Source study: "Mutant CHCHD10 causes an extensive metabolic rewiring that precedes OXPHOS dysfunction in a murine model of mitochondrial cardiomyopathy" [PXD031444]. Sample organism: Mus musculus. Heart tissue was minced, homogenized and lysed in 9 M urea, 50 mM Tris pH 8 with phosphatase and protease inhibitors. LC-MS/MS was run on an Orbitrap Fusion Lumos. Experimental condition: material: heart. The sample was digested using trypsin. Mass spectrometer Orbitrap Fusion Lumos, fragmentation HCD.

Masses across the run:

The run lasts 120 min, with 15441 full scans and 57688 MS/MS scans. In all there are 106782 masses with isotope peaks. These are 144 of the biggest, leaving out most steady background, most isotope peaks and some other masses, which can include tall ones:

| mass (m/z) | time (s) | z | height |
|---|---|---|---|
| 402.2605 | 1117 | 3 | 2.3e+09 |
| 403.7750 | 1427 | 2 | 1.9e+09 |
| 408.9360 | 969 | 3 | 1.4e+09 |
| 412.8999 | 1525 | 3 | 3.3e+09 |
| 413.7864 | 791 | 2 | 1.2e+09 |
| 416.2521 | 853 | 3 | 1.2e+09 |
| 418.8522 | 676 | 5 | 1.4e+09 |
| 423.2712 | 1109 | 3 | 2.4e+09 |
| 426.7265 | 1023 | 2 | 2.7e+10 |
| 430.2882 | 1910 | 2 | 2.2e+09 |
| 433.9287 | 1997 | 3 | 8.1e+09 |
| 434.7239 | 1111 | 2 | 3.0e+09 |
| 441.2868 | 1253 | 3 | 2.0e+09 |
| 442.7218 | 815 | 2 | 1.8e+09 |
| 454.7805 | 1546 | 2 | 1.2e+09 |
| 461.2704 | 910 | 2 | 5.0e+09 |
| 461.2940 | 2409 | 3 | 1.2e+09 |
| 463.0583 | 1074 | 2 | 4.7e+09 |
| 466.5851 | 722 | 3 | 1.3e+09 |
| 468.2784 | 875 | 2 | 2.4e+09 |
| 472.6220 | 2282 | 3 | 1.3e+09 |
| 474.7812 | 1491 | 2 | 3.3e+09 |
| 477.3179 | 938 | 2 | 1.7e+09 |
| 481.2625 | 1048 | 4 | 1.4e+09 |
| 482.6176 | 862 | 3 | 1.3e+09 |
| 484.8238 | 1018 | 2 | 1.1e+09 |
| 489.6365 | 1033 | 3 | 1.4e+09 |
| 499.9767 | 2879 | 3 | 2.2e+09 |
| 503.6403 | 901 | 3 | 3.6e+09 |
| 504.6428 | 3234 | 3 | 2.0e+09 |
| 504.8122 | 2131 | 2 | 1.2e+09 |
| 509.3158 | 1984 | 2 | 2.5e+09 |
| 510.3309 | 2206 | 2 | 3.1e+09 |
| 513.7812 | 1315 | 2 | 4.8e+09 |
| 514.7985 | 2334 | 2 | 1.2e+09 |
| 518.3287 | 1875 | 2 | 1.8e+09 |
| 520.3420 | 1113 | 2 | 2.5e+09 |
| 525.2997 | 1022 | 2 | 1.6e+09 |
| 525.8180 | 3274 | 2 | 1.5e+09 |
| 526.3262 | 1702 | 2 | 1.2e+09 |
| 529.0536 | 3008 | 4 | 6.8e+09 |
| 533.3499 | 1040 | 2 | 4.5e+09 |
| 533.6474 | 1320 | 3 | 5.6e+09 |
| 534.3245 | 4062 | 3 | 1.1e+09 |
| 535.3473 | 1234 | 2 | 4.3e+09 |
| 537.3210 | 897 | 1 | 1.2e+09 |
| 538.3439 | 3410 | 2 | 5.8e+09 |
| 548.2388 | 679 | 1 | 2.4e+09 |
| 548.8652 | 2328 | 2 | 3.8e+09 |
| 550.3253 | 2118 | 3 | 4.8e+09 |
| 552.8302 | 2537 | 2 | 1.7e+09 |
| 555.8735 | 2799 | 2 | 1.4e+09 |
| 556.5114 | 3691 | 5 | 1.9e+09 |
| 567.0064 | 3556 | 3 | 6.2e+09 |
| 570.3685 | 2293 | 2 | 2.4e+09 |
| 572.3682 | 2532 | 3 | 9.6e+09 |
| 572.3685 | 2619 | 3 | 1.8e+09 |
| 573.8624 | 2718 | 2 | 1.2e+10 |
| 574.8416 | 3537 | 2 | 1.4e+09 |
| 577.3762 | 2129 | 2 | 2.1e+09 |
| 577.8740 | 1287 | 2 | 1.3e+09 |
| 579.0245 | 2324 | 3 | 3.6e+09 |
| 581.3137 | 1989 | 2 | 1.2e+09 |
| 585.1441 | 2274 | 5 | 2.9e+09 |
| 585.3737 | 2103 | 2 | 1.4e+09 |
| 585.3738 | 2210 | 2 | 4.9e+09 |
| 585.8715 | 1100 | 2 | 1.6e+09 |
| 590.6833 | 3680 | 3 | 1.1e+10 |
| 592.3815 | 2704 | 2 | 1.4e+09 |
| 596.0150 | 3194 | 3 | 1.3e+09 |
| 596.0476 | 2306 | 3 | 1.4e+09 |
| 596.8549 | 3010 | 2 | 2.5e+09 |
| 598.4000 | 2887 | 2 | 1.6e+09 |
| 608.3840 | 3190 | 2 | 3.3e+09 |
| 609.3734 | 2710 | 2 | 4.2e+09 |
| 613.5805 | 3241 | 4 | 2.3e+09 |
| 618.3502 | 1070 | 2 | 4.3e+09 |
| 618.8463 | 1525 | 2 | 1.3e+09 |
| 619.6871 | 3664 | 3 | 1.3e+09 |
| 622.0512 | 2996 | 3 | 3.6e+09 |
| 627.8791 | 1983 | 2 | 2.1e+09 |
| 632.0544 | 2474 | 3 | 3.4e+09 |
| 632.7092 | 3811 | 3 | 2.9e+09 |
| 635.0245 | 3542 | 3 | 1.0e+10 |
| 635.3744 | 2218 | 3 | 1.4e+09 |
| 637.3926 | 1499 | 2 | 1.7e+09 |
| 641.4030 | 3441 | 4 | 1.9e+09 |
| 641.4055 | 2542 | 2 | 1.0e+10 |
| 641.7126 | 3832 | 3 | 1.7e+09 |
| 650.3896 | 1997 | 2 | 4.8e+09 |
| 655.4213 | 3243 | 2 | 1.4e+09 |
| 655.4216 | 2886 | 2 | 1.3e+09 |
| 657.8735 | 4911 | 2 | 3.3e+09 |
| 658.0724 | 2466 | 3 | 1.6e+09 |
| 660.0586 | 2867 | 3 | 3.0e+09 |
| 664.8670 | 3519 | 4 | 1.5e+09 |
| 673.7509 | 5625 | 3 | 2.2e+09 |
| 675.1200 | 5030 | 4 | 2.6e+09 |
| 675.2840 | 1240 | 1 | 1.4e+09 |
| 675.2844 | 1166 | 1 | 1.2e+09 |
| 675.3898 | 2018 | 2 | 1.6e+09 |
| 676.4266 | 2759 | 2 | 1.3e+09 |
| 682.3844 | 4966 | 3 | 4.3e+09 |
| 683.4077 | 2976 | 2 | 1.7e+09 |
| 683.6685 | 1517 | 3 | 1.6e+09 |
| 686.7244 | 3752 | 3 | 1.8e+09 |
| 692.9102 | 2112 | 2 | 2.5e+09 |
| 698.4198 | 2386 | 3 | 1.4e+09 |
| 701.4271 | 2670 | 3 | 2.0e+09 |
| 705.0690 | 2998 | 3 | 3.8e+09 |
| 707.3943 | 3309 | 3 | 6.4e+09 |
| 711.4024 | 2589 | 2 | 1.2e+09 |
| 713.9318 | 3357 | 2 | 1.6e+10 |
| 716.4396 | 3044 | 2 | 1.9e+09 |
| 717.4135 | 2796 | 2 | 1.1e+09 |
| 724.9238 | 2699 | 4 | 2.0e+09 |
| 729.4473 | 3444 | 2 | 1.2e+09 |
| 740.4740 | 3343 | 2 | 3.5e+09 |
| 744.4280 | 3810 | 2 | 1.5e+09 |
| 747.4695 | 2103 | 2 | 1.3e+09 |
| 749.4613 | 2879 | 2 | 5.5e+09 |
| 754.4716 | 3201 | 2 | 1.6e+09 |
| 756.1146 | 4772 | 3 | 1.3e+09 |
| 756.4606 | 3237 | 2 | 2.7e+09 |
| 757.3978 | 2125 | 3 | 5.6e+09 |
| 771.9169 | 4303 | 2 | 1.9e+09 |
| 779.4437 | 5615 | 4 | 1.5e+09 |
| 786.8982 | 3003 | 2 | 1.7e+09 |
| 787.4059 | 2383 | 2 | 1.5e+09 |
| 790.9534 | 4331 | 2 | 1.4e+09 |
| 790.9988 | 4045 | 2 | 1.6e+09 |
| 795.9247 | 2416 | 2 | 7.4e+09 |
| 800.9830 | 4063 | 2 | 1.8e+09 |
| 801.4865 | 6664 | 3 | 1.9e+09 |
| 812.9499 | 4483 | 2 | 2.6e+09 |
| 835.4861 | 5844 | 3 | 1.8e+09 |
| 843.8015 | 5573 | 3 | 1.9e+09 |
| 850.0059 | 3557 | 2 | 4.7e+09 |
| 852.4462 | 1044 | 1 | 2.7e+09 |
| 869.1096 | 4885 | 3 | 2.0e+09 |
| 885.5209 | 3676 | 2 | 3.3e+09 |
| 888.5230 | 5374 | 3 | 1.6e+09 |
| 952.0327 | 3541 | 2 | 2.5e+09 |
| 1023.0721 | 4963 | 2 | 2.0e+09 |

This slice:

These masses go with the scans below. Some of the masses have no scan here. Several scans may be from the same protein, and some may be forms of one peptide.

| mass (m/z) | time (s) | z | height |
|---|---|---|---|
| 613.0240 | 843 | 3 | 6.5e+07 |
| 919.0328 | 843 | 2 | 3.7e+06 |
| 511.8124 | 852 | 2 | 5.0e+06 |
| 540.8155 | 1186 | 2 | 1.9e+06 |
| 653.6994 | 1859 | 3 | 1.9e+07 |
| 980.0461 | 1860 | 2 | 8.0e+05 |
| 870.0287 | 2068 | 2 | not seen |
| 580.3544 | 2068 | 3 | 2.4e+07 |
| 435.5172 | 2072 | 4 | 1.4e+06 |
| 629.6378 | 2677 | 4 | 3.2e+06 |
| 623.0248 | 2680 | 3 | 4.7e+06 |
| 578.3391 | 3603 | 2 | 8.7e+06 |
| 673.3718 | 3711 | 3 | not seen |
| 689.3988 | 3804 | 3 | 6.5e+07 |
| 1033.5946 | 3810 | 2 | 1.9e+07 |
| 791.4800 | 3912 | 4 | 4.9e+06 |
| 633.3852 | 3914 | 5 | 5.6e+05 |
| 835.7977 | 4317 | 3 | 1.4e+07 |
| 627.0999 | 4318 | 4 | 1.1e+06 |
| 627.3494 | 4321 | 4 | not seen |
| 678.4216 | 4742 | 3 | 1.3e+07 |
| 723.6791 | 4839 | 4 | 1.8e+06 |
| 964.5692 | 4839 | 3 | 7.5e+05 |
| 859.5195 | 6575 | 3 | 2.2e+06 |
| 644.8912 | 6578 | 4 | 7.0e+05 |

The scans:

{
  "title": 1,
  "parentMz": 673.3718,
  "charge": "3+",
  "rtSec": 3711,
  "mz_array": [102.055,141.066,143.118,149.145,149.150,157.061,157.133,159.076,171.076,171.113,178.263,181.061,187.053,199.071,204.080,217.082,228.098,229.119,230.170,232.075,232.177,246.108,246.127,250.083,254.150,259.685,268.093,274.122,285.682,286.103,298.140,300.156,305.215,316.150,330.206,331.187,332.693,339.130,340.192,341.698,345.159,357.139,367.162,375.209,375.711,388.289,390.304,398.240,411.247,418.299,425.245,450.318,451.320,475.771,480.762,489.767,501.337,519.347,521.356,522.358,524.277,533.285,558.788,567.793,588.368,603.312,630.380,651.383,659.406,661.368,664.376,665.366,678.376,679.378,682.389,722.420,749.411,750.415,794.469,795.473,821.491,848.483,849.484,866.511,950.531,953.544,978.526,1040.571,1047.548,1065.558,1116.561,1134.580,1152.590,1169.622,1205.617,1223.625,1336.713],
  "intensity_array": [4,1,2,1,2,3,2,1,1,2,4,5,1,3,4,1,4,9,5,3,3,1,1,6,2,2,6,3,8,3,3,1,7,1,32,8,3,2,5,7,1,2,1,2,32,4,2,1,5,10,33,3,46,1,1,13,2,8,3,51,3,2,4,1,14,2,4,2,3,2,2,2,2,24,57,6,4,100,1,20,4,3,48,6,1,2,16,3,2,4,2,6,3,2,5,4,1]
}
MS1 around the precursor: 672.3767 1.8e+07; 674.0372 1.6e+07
Best match: [TMTpro]-LTC[Carbamidomethyl]AVESSALC[Carbamidomethyl]AK[TMTpro]
Confidence in the match: 0.99
Labelled peaks: {"y1": 451.320, "y2": 522.358, "y3": 682.389, "y3(2+)": 341.698, "y4": 795.473, "y4(2+)": 398.240, "y5": 866.511, "y6": 953.544, "y7": 1040.571, "y8": 1169.622, "b1": 418.299, "b2": 519.347, "b3": 679.378, "b4": 750.415, "b5": 849.484, "b6": 978.526, "b7": 1065.558, "b8": 1152.590, "b9": 1223.625, "b10": 1336.713, "y3-H2O": 664.376, "y3-NH3": 665.366, "y5-NH3(2+)": 425.245, "b2-H2O": 501.337, "b3-H2O": 661.368, "b7-H2O": 1047.548, "b8-H2O": 1134.580, "b9-H2O": 1205.617, "a1": 390.304, "a3": 651.383, "a4": 722.420, "a5": 821.491, "a6": 950.531, "internal SA-H2O": 141.066, "internal AV-CO": 143.118, "internal SA": 159.076, "internal AV": 171.113, "internal ES-H2O": 199.071, "internal C[Carbamidomethyl]A-CO": 204.080, "internal ES": 217.082, "internal SSA-H2O": 228.098, "internal VE": 229.119, "internal C[Carbamidomethyl]A": 232.075, "internal SSA": 246.108, "internal LC[Carbamidomethyl]-CO": 246.127, "internal LC[Carbamidomethyl]": 274.122, "internal VES-H2O": 298.140, "internal AVE": 300.156, "internal VES": 316.150, "internal ALC[Carbamidomethyl]": 345.159, "imm(E)": 102.055, "tag ion": 305.215}

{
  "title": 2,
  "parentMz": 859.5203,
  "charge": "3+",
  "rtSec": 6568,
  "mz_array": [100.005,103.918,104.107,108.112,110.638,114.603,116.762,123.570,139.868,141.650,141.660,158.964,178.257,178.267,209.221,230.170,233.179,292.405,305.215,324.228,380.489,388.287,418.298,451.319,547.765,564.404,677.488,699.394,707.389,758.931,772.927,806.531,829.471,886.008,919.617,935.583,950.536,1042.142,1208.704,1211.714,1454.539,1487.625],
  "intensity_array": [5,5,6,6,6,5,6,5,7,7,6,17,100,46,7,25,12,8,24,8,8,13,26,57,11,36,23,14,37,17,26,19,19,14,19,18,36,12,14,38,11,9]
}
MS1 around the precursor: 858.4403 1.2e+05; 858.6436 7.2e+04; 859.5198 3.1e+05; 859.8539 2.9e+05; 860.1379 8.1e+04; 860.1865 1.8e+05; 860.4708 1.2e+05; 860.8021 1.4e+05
Best match: [TMTpro]-LSSN[Deamidated]K[TMTpro]EEFILEILK[TMTpro]
Confidence in the match: 0.99
Labelled peaks: {"y1": 451.319, "y2": 564.404, "y3": 677.488, "y4": 806.531, "y5": 919.617, "y10(2+)": 935.583, "b1": 418.298, "b4": 707.389, "b7(2+)": 699.394, "b8(2+)": 772.927, "b9(2+)": 829.471, "b10(2+)": 886.008, "b11(2+)": 950.536, "tag ion": 305.215}

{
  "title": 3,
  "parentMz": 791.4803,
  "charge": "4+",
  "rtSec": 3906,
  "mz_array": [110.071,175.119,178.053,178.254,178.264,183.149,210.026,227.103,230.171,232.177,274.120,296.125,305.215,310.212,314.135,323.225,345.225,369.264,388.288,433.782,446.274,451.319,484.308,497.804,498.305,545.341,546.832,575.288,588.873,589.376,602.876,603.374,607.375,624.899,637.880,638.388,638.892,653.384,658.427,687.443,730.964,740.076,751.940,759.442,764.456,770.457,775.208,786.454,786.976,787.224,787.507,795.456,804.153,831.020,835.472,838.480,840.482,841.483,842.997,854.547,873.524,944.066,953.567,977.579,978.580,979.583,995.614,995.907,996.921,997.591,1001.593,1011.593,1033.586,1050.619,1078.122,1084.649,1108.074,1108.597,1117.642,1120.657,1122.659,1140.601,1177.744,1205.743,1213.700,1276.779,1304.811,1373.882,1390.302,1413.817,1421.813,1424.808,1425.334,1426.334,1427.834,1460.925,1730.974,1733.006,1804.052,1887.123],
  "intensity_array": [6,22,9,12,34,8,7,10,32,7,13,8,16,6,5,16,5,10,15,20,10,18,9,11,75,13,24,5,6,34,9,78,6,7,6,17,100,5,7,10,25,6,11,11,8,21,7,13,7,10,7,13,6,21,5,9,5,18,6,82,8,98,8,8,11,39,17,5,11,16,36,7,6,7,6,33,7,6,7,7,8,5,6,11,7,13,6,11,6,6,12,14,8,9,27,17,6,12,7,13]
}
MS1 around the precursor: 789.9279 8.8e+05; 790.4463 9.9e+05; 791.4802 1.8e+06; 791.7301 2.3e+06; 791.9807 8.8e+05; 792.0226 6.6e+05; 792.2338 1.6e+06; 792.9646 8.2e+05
Best match: [TMTpro]-K[TMTpro]Q[Deamidated]EPIAPESISSK[TMTpro]PVIVTGLR
Confidence in the match: 0.99
Labelled peaks: {"y1": 175.119, "y3": 345.225, "y4": 446.274, "y5": 545.341, "y6": 658.427, "y8": 854.547, "y10": 1373.882, "y10(2+)": 687.443, "y11": 1460.925, "y11(2+)": 730.964, "y12(2+)": 787.507, "y13(2+)": 831.020, "y15": 1887.123, "y15(2+)": 944.066, "y16(2+)": 979.583, "y18(2+)": 1084.649, "y20(2+)": 1213.700, "b1(2+)": 369.264, "b2(2+)": 433.782, "b3": 995.614, "b3(2+)": 498.305, "b4(2+)": 546.832, "b5": 1205.743, "b5(2+)": 603.374, "b6": 1276.779, "b6(2+)": 638.892, "b8(2+)": 751.940, "b9(2+)": 795.456, "b13(3+)": 770.457, "b16(3+)": 873.524, "b3-NH3": 978.580, "b9-H2O(2+)": 786.454, "b10-H2O(2+)": 842.997, "a5": 1177.744, "p-H2O(4+)": 786.976, "p-NH3(4+)": 787.224, "internal EP": 227.103, "internal PES-H2O": 296.125, "internal PVI": 310.212, "internal PES": 314.135, "internal SSK[TMTpro]": 607.375, "tag ion": 305.215}

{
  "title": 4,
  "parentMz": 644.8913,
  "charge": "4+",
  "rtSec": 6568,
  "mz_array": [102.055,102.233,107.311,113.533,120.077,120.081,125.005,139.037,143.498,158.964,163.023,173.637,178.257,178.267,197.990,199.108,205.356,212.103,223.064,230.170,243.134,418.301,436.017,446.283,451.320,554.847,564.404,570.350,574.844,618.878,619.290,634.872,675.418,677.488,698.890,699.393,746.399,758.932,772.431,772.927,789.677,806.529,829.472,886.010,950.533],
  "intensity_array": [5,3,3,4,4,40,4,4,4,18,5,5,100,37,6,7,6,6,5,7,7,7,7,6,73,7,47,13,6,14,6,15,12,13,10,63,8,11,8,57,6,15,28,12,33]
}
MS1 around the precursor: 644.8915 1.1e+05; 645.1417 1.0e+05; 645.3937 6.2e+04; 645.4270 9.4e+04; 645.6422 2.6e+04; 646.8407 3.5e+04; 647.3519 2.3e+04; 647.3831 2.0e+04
Same neutral mass as scan 2, in a different charge state and at about the same time. The peaks in common include that scan's b8(2+), b9(2+), b10(2+), b11(2+), y1, y2, y3 and y4.
Best match: [TMTpro]-LSSN[Deamidated]K[TMTpro]EEFILEILK[TMTpro]
Confidence in the match: 0.95
Labelled peaks: {"y1": 451.320, "y2": 564.404, "y3": 677.488, "y4": 806.529, "b1": 418.301, "b5(2+)": 570.350, "b6(2+)": 634.872, "b7(2+)": 699.393, "b8(2+)": 772.927, "b9(2+)": 829.472, "b10(2+)": 886.010, "b11(2+)": 950.533, "internal LE": 243.134, "imm(E)": 102.055, "imm(F)": 120.081}

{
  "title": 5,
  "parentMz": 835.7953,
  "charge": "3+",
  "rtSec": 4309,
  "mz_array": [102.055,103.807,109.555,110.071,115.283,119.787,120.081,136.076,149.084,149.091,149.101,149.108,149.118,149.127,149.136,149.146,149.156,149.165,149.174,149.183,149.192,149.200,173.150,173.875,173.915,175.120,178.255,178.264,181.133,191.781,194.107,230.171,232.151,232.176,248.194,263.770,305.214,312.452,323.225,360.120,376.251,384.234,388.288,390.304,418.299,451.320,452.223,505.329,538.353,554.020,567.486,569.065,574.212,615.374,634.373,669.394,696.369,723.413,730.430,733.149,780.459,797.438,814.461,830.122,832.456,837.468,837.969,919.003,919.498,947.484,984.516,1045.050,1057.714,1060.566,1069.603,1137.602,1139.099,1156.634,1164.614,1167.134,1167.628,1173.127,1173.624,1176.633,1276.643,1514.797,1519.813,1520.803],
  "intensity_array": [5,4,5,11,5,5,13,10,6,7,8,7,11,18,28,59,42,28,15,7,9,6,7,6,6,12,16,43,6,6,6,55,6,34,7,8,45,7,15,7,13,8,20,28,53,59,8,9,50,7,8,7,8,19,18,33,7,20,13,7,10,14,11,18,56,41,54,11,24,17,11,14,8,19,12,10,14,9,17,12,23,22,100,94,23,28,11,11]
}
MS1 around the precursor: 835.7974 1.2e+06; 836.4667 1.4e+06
Best match: [TMTpro]-LSEYK[TMTpro]SELDYMSK[TMTpro]
Confidence in the match: 0.99
Labelled peaks: {"y1": 451.320, "y2": 538.353, "y3": 669.394, "y4": 832.456, "y5": 947.484, "y6": 1060.566, "y8": 1276.643, "b1": 418.299, "b2": 505.329, "b3": 634.373, "b4": 797.438, "b5(2+)": 615.374, "b7(2+)": 723.413, "b9(2+)": 837.468, "b10(2+)": 919.003, "b11(2+)": 984.516, "a1": 390.304, "p-NH3(3+)": 830.122, "imm(E)": 102.055, "imm(Y)": 136.076, "tag ion": 305.214, "b9(2+) iso1": 837.969}

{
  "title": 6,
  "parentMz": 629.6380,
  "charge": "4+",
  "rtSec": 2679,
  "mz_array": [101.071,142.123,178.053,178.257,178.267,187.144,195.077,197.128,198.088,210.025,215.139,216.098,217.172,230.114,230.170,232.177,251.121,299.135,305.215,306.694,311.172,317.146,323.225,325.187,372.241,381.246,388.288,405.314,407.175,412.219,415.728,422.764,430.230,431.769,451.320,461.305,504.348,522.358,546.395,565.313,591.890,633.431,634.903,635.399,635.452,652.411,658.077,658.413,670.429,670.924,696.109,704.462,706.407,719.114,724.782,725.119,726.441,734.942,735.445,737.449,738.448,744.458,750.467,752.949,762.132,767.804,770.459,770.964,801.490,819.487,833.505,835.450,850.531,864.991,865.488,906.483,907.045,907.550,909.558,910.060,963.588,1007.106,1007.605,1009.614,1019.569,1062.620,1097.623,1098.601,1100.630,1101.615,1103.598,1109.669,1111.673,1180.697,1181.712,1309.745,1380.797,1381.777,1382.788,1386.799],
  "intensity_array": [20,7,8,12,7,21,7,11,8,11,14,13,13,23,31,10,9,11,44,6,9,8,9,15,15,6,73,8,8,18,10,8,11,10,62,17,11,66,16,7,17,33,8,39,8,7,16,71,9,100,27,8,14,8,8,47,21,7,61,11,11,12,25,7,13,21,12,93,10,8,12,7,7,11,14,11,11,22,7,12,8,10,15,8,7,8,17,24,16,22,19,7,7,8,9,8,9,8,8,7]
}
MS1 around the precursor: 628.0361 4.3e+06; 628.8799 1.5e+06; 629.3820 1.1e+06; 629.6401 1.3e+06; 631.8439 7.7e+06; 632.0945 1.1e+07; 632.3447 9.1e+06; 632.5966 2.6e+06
Best match: ITQSLK[TMTpro]AEASK[TMTpro]DIAK[TMTpro]
Confidence in the match: 0.99
Labelled peaks: {"y1": 451.320, "y2": 522.358, "y4": 750.467, "y5(2+)": 591.890, "y6(2+)": 635.399, "y7(2+)": 670.924, "y8(2+)": 735.445, "y9(2+)": 770.964, "y10(3+)": 658.413, "y11(3+)": 696.109, "y12(3+)": 725.119, "y13(3+)": 767.804, "y14(3+)": 801.490, "b2": 215.139, "b4": 430.230, "y2-H2O": 504.348, "y8-H2O(2+)": 726.441, "b2-H2O": 197.128, "b3-H2O": 325.187, "b4-H2O": 412.219, "a2": 187.144, "internal QS-H2O": 198.088, "internal QS": 216.098, "internal TQ": 230.114, "internal TQS-H2O": 299.135, "internal TQS": 317.146, "internal LK[TMTpro]": 546.395, "internal SLK[TMTpro]": 633.431, "internal SLK[TMTpro]A": 704.462, "internal ASK[TMTpro]D": 706.407, "imm(Q)": 101.071, "tag ion": 305.215}

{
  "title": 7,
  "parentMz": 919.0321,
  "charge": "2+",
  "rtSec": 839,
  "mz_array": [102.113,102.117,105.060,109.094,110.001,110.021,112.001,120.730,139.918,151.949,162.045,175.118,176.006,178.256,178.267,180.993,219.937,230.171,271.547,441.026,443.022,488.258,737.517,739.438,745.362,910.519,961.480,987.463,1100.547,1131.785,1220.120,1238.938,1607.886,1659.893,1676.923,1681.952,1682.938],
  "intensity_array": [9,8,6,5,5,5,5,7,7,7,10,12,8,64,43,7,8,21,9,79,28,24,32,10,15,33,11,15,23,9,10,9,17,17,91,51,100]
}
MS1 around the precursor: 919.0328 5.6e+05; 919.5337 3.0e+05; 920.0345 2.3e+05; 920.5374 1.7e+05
Best match: [TMTpro]-K[TMTpro]IQNQEQQGR
Confidence in the match: 0.99
Labelled peaks: {"y1": 175.118, "y4": 488.258, "y6": 745.362, "y8": 987.463, "y9": 1100.547, "b1": 737.517, "b7(2+)": 739.438, "p-NH3(2+)": 910.519}

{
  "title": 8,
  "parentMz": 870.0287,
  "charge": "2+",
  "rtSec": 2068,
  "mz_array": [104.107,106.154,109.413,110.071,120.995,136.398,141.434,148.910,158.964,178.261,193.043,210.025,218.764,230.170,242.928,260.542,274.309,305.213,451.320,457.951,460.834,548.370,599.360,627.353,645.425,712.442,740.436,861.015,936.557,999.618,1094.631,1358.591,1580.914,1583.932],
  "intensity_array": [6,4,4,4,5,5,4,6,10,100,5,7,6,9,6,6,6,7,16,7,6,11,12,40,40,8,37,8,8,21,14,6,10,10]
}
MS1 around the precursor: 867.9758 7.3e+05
Best match: [TMTpro]-GQHLPVSAPPK[TMTpro]
Confidence in the match: 0.99
Labelled peaks: {"y1": 451.320, "y2": 548.370, "y3": 645.425, "y7": 999.618, "b3": 627.353, "b4": 740.436, "b6": 936.557, "b8": 1094.631, "a3": 599.360, "a4": 712.442, "p-H2O(2+)": 861.015, "imm(H)": 110.071, "tag ion": 305.213}

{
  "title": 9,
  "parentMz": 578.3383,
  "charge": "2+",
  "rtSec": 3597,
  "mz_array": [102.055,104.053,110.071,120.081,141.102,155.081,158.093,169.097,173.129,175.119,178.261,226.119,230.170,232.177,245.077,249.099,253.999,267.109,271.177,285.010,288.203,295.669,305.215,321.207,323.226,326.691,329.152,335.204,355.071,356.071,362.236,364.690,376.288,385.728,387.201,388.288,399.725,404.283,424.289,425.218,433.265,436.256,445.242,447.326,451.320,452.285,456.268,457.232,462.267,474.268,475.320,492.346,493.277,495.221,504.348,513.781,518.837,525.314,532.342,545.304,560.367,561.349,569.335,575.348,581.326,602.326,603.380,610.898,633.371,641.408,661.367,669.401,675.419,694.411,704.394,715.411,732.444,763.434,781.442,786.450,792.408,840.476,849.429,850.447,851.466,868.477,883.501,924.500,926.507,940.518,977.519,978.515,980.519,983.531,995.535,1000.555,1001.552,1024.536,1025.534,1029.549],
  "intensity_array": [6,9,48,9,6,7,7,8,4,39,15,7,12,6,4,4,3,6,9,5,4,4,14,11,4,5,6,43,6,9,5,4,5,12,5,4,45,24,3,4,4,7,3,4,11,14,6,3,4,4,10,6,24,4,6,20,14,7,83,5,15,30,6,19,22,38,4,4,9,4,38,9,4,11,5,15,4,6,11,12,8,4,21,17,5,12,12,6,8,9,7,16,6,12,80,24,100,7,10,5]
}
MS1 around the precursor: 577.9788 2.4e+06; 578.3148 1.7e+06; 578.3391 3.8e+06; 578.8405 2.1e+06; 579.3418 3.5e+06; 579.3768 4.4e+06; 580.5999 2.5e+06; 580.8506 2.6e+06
Best match: [TMTpro]-FELSSLR
Confidence in the match: 0.99
Labelled peaks: {"y1": 175.119, "y2": 288.203, "y4": 462.267, "y5": 575.348, "y6": 704.394, "b1": 452.285, "b2": 581.326, "b3": 694.411, "b4": 781.442, "b5": 868.477, "y1-NH3": 158.093, "y2-NH3": 271.177, "y4-NH3": 445.242, "b4-H2O": 763.434, "a1": 424.289, "a5": 840.476, "p-H2O(2+)": 569.335, "imm(E)": 102.055, "imm(F)": 120.081, "tag ion": 305.215}

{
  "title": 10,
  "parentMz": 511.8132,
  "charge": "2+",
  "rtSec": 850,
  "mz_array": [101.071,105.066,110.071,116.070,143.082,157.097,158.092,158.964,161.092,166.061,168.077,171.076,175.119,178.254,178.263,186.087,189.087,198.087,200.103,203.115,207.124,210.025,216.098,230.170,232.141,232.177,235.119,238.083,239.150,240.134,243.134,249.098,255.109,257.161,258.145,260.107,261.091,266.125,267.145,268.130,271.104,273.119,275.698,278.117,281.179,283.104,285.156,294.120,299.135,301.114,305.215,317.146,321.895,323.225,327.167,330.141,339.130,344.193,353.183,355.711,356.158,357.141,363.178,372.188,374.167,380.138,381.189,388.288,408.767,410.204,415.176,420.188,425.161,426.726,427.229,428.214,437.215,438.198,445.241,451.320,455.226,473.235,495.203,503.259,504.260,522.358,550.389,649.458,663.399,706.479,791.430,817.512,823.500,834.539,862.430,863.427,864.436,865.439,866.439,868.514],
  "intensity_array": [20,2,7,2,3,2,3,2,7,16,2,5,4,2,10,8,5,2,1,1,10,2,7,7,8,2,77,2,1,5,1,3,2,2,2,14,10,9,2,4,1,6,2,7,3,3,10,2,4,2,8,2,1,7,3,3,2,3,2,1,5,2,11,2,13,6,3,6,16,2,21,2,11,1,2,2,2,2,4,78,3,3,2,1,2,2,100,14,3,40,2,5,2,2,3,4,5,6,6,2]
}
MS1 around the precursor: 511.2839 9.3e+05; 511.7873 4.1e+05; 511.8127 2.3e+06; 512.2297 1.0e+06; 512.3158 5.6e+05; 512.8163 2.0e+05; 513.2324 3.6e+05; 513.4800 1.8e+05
Best match: TSQGVVK[TMTpro]
Confidence in the match: 0.95
Labelled peaks: {"y1": 451.320, "y2": 550.389, "y3": 649.458, "y4": 706.479, "y5": 834.539, "b2": 189.087, "b3": 317.146, "b4": 374.167, "b5": 473.235, "y5-NH3": 817.512, "b2-H2O": 171.076, "b3-H2O": 299.135, "b4-H2O": 356.158, "b4-NH3": 357.141, "b5-H2O": 455.226, "a2": 161.092, "a5": 445.241, "internal SQG-H2O": 255.109, "internal SQG": 273.119, "internal QGV": 285.156, "internal SQGV": 372.188, "imm(Q)": 101.071, "tag ion": 305.215}

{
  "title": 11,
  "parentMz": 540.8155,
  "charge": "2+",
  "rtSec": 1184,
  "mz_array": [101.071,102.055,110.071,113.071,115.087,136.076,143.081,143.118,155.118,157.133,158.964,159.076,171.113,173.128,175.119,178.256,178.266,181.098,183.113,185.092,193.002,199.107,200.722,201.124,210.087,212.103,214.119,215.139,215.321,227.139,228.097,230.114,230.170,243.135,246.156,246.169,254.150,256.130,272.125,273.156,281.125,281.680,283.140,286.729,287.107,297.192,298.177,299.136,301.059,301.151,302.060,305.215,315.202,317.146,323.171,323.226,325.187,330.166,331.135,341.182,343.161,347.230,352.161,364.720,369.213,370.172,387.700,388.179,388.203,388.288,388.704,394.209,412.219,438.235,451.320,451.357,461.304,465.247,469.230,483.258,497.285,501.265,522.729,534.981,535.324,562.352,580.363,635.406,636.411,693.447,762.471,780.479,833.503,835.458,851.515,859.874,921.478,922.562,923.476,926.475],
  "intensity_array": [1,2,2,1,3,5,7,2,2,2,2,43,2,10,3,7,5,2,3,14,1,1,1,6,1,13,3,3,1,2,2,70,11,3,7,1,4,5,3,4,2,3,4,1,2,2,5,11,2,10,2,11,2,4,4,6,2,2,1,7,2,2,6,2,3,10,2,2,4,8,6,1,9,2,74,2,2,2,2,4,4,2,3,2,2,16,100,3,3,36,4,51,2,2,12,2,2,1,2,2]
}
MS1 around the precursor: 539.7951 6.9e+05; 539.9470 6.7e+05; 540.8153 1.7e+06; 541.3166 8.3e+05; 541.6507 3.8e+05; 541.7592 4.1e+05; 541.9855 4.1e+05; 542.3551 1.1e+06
Best match: SAAASLEK[TMTpro]
Confidence in the match: 0.99
Labelled peaks: {"y1": 451.320, "y2": 580.363, "y3": 693.447, "y4": 780.479, "y5": 851.515, "b2": 159.076, "b3": 230.114, "b4": 301.151, "b5": 388.179, "b6": 501.265, "y2-H2O": 562.352, "y4-H2O": 762.471, "y5-H2O": 833.503, "b3-H2O": 212.103, "b4-H2O": 283.140, "b5-H2O": 370.172, "b6-H2O": 483.258, "a4": 273.156, "internal AA-CO": 115.087, "internal AA": 143.081, "internal SL-CO": 173.128, "internal SL-H2O": 183.113, "internal SL": 201.124, "internal AAA": 214.119, "internal LE-CO": 215.139, "internal LE": 243.135, "internal SLE": 330.166, "imm(E)": 102.055, "tag ion": 305.215}

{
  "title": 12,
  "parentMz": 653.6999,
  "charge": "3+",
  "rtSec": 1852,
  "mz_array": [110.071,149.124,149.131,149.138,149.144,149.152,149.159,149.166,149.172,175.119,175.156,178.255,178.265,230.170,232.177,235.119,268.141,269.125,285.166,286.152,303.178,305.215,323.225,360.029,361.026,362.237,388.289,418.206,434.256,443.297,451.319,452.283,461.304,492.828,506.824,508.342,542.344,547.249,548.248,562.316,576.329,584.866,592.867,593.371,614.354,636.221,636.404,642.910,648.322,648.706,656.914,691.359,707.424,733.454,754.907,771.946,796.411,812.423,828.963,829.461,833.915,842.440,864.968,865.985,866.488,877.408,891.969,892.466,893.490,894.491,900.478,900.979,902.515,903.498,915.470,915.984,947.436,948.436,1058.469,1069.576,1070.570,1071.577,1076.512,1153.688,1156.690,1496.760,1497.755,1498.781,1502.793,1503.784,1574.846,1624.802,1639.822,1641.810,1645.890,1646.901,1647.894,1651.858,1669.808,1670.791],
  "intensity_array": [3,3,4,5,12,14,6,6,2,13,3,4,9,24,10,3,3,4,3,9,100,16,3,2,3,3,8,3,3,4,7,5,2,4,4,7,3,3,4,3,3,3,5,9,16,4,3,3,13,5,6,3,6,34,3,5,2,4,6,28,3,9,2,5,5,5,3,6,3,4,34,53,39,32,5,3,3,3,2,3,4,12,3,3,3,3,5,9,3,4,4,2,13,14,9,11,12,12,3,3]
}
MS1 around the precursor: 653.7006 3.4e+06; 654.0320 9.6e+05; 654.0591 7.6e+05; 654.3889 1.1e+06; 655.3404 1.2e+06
Best match: [TMTpro]-FK[TMTpro]QATVEEDQR
Confidence in the match: 0.99
Labelled peaks: {"y1": 175.119, "y2": 303.178, "y3": 418.206, "y4": 547.249, "y8": 947.436, "b1": 452.283, "b3(2+)": 506.824, "b4(2+)": 542.344, "b5(2+)": 592.867, "b9(2+)": 828.963, "y2-H2O": 285.166, "y2-NH3": 286.152, "y9-NH3": 1058.469, "tag ion": 305.215, "y8 iso1": 948.436}

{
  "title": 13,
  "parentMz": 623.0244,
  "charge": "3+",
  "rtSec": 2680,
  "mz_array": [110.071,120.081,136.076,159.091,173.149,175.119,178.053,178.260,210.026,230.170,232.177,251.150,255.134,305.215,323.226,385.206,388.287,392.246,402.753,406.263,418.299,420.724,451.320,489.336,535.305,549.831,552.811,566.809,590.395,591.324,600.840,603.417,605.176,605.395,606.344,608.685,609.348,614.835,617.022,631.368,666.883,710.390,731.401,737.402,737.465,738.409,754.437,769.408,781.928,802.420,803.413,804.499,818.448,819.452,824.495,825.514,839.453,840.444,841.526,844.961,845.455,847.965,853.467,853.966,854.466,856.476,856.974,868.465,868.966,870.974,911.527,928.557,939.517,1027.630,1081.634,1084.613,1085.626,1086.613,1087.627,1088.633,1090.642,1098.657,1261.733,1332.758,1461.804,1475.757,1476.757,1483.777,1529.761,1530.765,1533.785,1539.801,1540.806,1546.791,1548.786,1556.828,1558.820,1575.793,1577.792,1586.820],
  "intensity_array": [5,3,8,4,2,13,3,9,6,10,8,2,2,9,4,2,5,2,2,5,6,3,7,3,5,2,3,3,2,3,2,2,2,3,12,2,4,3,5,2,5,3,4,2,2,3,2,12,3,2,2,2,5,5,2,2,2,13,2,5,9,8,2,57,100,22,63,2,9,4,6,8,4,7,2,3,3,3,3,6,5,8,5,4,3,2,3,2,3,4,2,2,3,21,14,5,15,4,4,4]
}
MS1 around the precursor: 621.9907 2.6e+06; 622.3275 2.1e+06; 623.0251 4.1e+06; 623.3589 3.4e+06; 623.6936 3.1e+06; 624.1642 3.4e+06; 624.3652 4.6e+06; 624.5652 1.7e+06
Best match: [TMTpro]-TEAYAVSSFK[TMTpro]R
Confidence in the match: 0.99
Labelled peaks: {"y1": 175.119, "y4": 841.526, "y5": 928.557, "y6": 1027.630, "y7": 1098.657, "y7(2+)": 549.831, "y8": 1261.733, "y8(2+)": 631.368, "y9": 1332.758, "y9(2+)": 666.883, "y10": 1461.804, "y10(2+)": 731.401, "b1": 406.263, "b2": 535.305, "b3": 606.344, "b4": 769.408, "b5": 840.444, "b6": 939.517, "y2-NH3": 590.395, "y3-NH3": 737.465, "y4-NH3": 824.495, "y5-NH3": 911.527, "y7-NH3": 1081.634, "p-H2O(3+)": 617.022, "imm(F)": 120.081, "imm(Y)": 136.076, "tag ion": 305.215}

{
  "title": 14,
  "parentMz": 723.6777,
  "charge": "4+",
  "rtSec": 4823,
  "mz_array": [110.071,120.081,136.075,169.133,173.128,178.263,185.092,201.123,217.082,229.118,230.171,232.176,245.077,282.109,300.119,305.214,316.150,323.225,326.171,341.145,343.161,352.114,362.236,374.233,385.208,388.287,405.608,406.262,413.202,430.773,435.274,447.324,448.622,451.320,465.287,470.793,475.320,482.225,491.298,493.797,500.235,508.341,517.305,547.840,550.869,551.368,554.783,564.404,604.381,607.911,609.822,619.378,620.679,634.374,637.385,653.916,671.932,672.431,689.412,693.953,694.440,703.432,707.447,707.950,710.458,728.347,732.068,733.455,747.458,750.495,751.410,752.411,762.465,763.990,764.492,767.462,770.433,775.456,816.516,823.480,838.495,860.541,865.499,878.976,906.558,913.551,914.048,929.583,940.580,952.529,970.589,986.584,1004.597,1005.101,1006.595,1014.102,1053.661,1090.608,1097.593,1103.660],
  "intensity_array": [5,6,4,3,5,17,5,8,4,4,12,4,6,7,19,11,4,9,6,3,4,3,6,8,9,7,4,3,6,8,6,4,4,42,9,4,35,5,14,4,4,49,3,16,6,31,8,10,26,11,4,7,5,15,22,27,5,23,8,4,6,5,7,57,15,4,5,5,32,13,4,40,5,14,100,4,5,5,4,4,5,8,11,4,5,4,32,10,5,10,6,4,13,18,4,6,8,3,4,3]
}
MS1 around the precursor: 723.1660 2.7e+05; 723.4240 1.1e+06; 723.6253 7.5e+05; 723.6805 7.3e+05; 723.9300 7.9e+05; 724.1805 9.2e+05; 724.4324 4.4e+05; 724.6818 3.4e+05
Best match: [TMTpro]-GIPPK[TMTpro]IEALPSDISIDEGK[TMTpro]
Confidence in the match: 0.99
Labelled peaks: {"y1": 451.320, "y2": 508.341, "y3": 637.385, "y4": 752.411, "y5": 865.499, "y6": 952.529, "b1": 362.236, "b2": 475.320, "b5(2+)": 551.368, "b6(2+)": 607.911, "b7(2+)": 672.431, "b8(2+)": 707.950, "b9(2+)": 764.492, "b12(2+)": 914.048, "b13(2+)": 970.589, "b14(2+)": 1014.102, "y3-H2O": 619.378, "b14-H2O(2+)": 1005.101, "a2": 447.324, "internal IS-CO": 173.128, "internal PS": 185.092, "internal IS": 201.123, "internal DE-CO": 217.082, "internal DI": 229.118, "internal DE": 245.077, "internal PSD-H2O": 282.109, "internal PSD": 300.119, "internal SDI": 316.150, "internal LPSD": 413.202, "internal PSDIS": 500.235, "internal PPK[TMTpro]IEA": 940.580, "tag ion": 305.214}

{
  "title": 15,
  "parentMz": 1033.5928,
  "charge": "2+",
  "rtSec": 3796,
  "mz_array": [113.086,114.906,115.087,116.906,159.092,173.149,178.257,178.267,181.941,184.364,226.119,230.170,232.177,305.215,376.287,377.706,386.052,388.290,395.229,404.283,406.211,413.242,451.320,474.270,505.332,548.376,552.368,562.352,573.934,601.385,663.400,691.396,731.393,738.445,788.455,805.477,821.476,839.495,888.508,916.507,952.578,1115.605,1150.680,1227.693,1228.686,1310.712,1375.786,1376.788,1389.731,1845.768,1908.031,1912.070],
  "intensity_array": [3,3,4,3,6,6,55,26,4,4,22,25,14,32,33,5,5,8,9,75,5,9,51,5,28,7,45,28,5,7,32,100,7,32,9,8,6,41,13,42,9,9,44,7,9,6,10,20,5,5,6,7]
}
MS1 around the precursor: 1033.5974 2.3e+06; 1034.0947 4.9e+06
Best match: [TMTpro]-VTGEPQPTITWTK[TMTpro]
Confidence in the match: 0.99
Labelled peaks: {"y1": 451.320, "y2": 552.368, "y3": 738.445, "y4": 839.495, "y5": 952.578, "y7": 1150.680, "y9": 1375.786, "b1": 404.283, "b2": 505.332, "b3": 562.352, "b4": 691.396, "b5": 788.455, "b6": 916.507, "b9": 1227.693, "a1": 376.287, "a4": 663.400, "a6": 888.508, "internal PQ": 226.119, "internal PTIT": 413.242, "imm(W)": 159.092, "tag ion": 305.215, "b9 iso1": 1228.686}

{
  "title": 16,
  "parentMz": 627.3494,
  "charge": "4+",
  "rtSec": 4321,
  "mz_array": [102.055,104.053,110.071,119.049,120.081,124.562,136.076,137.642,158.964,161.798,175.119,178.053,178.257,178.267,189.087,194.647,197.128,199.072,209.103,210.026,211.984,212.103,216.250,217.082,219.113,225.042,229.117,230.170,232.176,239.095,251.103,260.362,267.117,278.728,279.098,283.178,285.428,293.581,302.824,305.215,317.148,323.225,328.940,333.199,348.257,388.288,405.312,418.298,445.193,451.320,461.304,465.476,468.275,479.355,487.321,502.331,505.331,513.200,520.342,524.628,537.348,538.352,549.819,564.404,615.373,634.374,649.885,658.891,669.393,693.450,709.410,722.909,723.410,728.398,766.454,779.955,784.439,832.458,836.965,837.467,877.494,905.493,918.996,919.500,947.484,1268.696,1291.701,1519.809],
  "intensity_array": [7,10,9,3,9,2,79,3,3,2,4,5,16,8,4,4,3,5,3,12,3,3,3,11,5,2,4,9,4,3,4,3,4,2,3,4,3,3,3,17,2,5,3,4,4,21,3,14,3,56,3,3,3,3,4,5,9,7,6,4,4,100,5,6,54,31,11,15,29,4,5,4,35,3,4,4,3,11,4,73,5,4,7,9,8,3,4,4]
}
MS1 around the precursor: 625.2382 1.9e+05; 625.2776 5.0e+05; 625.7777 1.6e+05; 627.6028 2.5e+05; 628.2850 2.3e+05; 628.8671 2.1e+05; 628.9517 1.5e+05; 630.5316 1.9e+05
Best match: [TMTpro]-LSEYK[TMTpro]SELDYMSK[TMTpro] at M+1
Confidence in the match: 0.99
Labelled peaks: {"y1": 451.320, "y2": 538.352, "y3": 669.393, "y4": 832.458, "y5": 947.484, "b1": 418.298, "b2": 505.331, "b3": 634.374, "b5(2+)": 615.373, "b6(2+)": 658.891, "b7(2+)": 723.410, "b8(2+)": 779.955, "b9(2+)": 837.467, "b10(2+)": 918.996, "y2-H2O": 520.342, "b2-H2O": 487.321, "b6-H2O(2+)": 649.885, "internal SE-CO": 189.087, "internal SE-H2O": 199.072, "internal SE": 217.082, "internal LD": 229.117, "internal DY-CO": 251.103, "internal DY": 279.098, "internal SELD": 445.193, "imm(E)": 102.055, "imm(M)": 104.053, "imm(Y)": 136.076, "tag ion": 305.215, "b10(2+) iso1": 919.500}

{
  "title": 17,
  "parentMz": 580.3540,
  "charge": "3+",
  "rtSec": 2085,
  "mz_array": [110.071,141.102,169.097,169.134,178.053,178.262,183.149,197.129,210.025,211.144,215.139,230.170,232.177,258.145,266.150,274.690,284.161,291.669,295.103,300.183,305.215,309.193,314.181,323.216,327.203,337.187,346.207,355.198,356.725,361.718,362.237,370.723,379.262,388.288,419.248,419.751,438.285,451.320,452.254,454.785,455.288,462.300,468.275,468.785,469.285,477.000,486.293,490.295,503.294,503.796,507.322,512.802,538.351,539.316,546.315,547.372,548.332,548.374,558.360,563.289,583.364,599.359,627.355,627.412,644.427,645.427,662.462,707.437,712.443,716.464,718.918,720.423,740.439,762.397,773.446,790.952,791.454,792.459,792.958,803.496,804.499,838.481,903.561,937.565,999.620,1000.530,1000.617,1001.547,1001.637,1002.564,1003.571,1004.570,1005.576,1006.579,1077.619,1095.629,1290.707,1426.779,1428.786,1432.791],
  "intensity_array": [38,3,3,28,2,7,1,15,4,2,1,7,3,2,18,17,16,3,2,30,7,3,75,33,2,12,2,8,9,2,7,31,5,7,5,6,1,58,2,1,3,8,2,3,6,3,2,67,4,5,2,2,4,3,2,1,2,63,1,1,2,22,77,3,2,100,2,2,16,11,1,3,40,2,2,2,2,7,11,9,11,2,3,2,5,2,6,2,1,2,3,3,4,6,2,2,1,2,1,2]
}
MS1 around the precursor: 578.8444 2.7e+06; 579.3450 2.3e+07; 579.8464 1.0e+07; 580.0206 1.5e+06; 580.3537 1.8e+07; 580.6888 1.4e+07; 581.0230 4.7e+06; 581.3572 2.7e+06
Same neutral mass as scan 8, in a different charge state and at about the same time. Recurring here: scan 8's b3, b4, y1, y2, y3 and y7.
Best match: [TMTpro]-GQHLPVSAPPK[TMTpro]
Confidence in the match: 0.99
Labelled peaks: {"y1": 451.320, "y2": 548.374, "y2(2+)": 274.690, "y3": 645.427, "y3(2+)": 323.216, "y4": 716.464, "y5": 803.496, "y7": 999.620, "b1": 362.237, "b2": 490.295, "b3": 627.355, "b3(2+)": 314.181, "b4": 740.439, "b4(2+)": 370.723, "b5(2+)": 419.248, "b6(2+)": 468.785, "y3-H2O": 627.412, "b4-H2O(2+)": 361.718, "b7-H2O": 1005.576, "b7-H2O(2+)": 503.294, "a2": 462.300, "a3": 599.359, "a4": 712.443, "internal AP-CO": 141.102, "internal AP": 169.097, "internal PV-CO": 169.134, "internal LP-CO": 183.149, "internal PV": 197.129, "internal LP": 211.144, "internal VSA": 258.145, "internal APP": 266.150, "internal PVS": 284.161, "internal PVSA": 355.198, "internal PVSAP": 452.254, "imm(H)": 110.071, "tag ion": 305.215, "b7-H2O(2+) iso1": 503.796, "y7 iso1": 1000.617}

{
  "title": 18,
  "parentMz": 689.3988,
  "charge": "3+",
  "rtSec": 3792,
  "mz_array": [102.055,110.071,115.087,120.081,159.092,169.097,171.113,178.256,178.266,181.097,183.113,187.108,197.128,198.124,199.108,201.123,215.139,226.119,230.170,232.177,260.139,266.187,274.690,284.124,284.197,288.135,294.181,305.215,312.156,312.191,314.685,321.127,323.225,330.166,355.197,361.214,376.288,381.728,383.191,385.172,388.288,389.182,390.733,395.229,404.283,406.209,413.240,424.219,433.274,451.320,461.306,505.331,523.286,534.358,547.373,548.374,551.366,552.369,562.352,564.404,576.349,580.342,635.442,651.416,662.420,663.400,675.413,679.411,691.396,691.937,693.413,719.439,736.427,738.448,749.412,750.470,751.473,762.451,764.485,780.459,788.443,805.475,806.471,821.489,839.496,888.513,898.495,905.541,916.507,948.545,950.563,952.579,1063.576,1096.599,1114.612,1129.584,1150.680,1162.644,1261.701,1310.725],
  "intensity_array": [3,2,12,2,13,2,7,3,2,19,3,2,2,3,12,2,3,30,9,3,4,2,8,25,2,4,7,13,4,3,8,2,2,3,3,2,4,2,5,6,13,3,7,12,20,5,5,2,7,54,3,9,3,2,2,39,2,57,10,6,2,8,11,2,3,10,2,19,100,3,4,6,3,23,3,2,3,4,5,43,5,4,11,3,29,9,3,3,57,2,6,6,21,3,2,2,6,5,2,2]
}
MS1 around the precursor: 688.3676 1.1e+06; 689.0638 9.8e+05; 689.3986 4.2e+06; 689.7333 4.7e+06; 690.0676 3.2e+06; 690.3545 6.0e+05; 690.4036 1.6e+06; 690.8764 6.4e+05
The same neutral mass as scan 15, at another charge and at about the same time. The peaks in common include scan 15's b5, b6, y1, y2, y3, y4, y5 and y7.
Best match: [TMTpro]-VTGEPQPTITWTK[TMTpro]
Confidence in the match: 0.99
Labelled peaks: {"y1": 451.320, "y2": 552.369, "y3": 738.448, "y4": 839.496, "y5": 952.579, "y7": 1150.680, "b1": 404.283, "b2": 505.331, "b3": 562.352, "b4": 691.396, "b5": 788.443, "b6": 916.507, "b8": 1114.612, "y3-NH3(2+)": 361.214, "y4-H2O": 821.489, "b6-H2O": 898.495, "b8-H2O": 1096.599, "b10-H2O": 1310.725, "a1": 376.288, "a3": 534.358, "a4": 663.400, "a6": 888.513, "internal PT-CO": 171.113, "internal PT-H2O": 181.097, "internal TI-H2O": 197.128, "internal PQ-CO": 198.124, "internal PT": 199.108, "internal TI": 215.139, "internal PQ": 226.119, "internal TW-CO": 260.139, "internal GEP": 284.124, "internal TW": 288.135, "internal PTI-H2O": 294.181, "internal PTI": 312.191, "internal TGEP": 385.172, "internal TWT": 389.182, "internal PTIT": 413.240, "internal PQPT": 424.219, "imm(E)": 102.055, "imm(W)": 159.092, "tag ion": 305.215}

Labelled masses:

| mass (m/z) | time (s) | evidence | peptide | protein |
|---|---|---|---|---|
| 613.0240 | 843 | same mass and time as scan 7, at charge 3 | [TMTpro]-K[TMTpro]IQNQEQQGR | Ttn |
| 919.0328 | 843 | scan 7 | [TMTpro]-K[TMTpro]IQNQEQQGR | Ttn |
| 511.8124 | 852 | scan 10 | TSQGVVK[TMTpro] | Ttn |
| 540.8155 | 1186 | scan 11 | SAAASLEK[TMTpro] | Ttn |
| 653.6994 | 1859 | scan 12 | [TMTpro]-FK[TMTpro]QATVEEDQR | Ttn |
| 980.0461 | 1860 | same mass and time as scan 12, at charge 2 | [TMTpro]-FK[TMTpro]QATVEEDQR | Ttn |
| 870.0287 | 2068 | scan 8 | [TMTpro]-GQHLPVSAPPK[TMTpro] | Ttn |
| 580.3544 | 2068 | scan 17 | [TMTpro]-GQHLPVSAPPK[TMTpro] | Ttn |
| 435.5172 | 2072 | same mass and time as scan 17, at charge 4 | [TMTpro]-GQHLPVSAPPK[TMTpro] | Ttn |
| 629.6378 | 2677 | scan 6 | ITQSLK[TMTpro]AEASK[TMTpro]DIAK[TMTpro] | Ttn |
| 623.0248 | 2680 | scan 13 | [TMTpro]-TEAYAVSSFK[TMTpro]R | Ttn |
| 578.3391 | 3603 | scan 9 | [TMTpro]-FELSSLR | Ttn |
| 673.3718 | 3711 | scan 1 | [TMTpro]-LTC[Carbamidomethyl]AVESSALC[Carbamidomethyl]AK[TMTpro] | Ttn |
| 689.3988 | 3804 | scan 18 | [TMTpro]-VTGEPQPTITWTK[TMTpro] | Ttn |
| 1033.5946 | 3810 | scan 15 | [TMTpro]-VTGEPQPTITWTK[TMTpro] | Ttn |
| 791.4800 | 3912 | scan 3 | [TMTpro]-K[TMTpro]Q[Deamidated]EPIAPESISSK[TMTpro]PVIVTGLR | Ttn |
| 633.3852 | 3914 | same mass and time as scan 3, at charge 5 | [TMTpro]-K[TMTpro]Q[Deamidated]EPIAPESISSK[TMTpro]PVIVTGLR | Ttn |
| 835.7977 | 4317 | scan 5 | [TMTpro]-LSEYK[TMTpro]SELDYMSK[TMTpro] | Ttn |
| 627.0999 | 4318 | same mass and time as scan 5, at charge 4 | [TMTpro]-LSEYK[TMTpro]SELDYMSK[TMTpro] | Ttn |
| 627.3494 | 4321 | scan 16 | [TMTpro]-LSEYK[TMTpro]SELDYMSK[TMTpro] at M+1 | Ttn |
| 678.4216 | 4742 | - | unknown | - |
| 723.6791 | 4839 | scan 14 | [TMTpro]-GIPPK[TMTpro]IEALPSDISIDEGK[TMTpro] | Ttn |
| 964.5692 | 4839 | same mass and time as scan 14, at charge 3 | [TMTpro]-GIPPK[TMTpro]IEALPSDISIDEGK[TMTpro] | Ttn |
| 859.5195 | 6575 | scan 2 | [TMTpro]-LSSN[Deamidated]K[TMTpro]EEFILEILK[TMTpro] | Ttn |
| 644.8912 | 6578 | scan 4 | [TMTpro]-LSSN[Deamidated]K[TMTpro]EEFILEILK[TMTpro] | Ttn |

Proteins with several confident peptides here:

- Scans 1, 2, 3, 4, 5, 6, 7, 8, 9, 10, 11, 12, 13, 14, 15, 16, 17 and 18: 14 peptides of Titin (Ttn, A2ASS6). These scans cover residues 33768-33778, 33924-33930, 34004-34016, 34280-34290, 34498-34536, 34628-34648, 34664-34676, 34689-34702, 34800-34807, 34902-34908, 35115-35133 and 35157-35166 of its 35213 residues.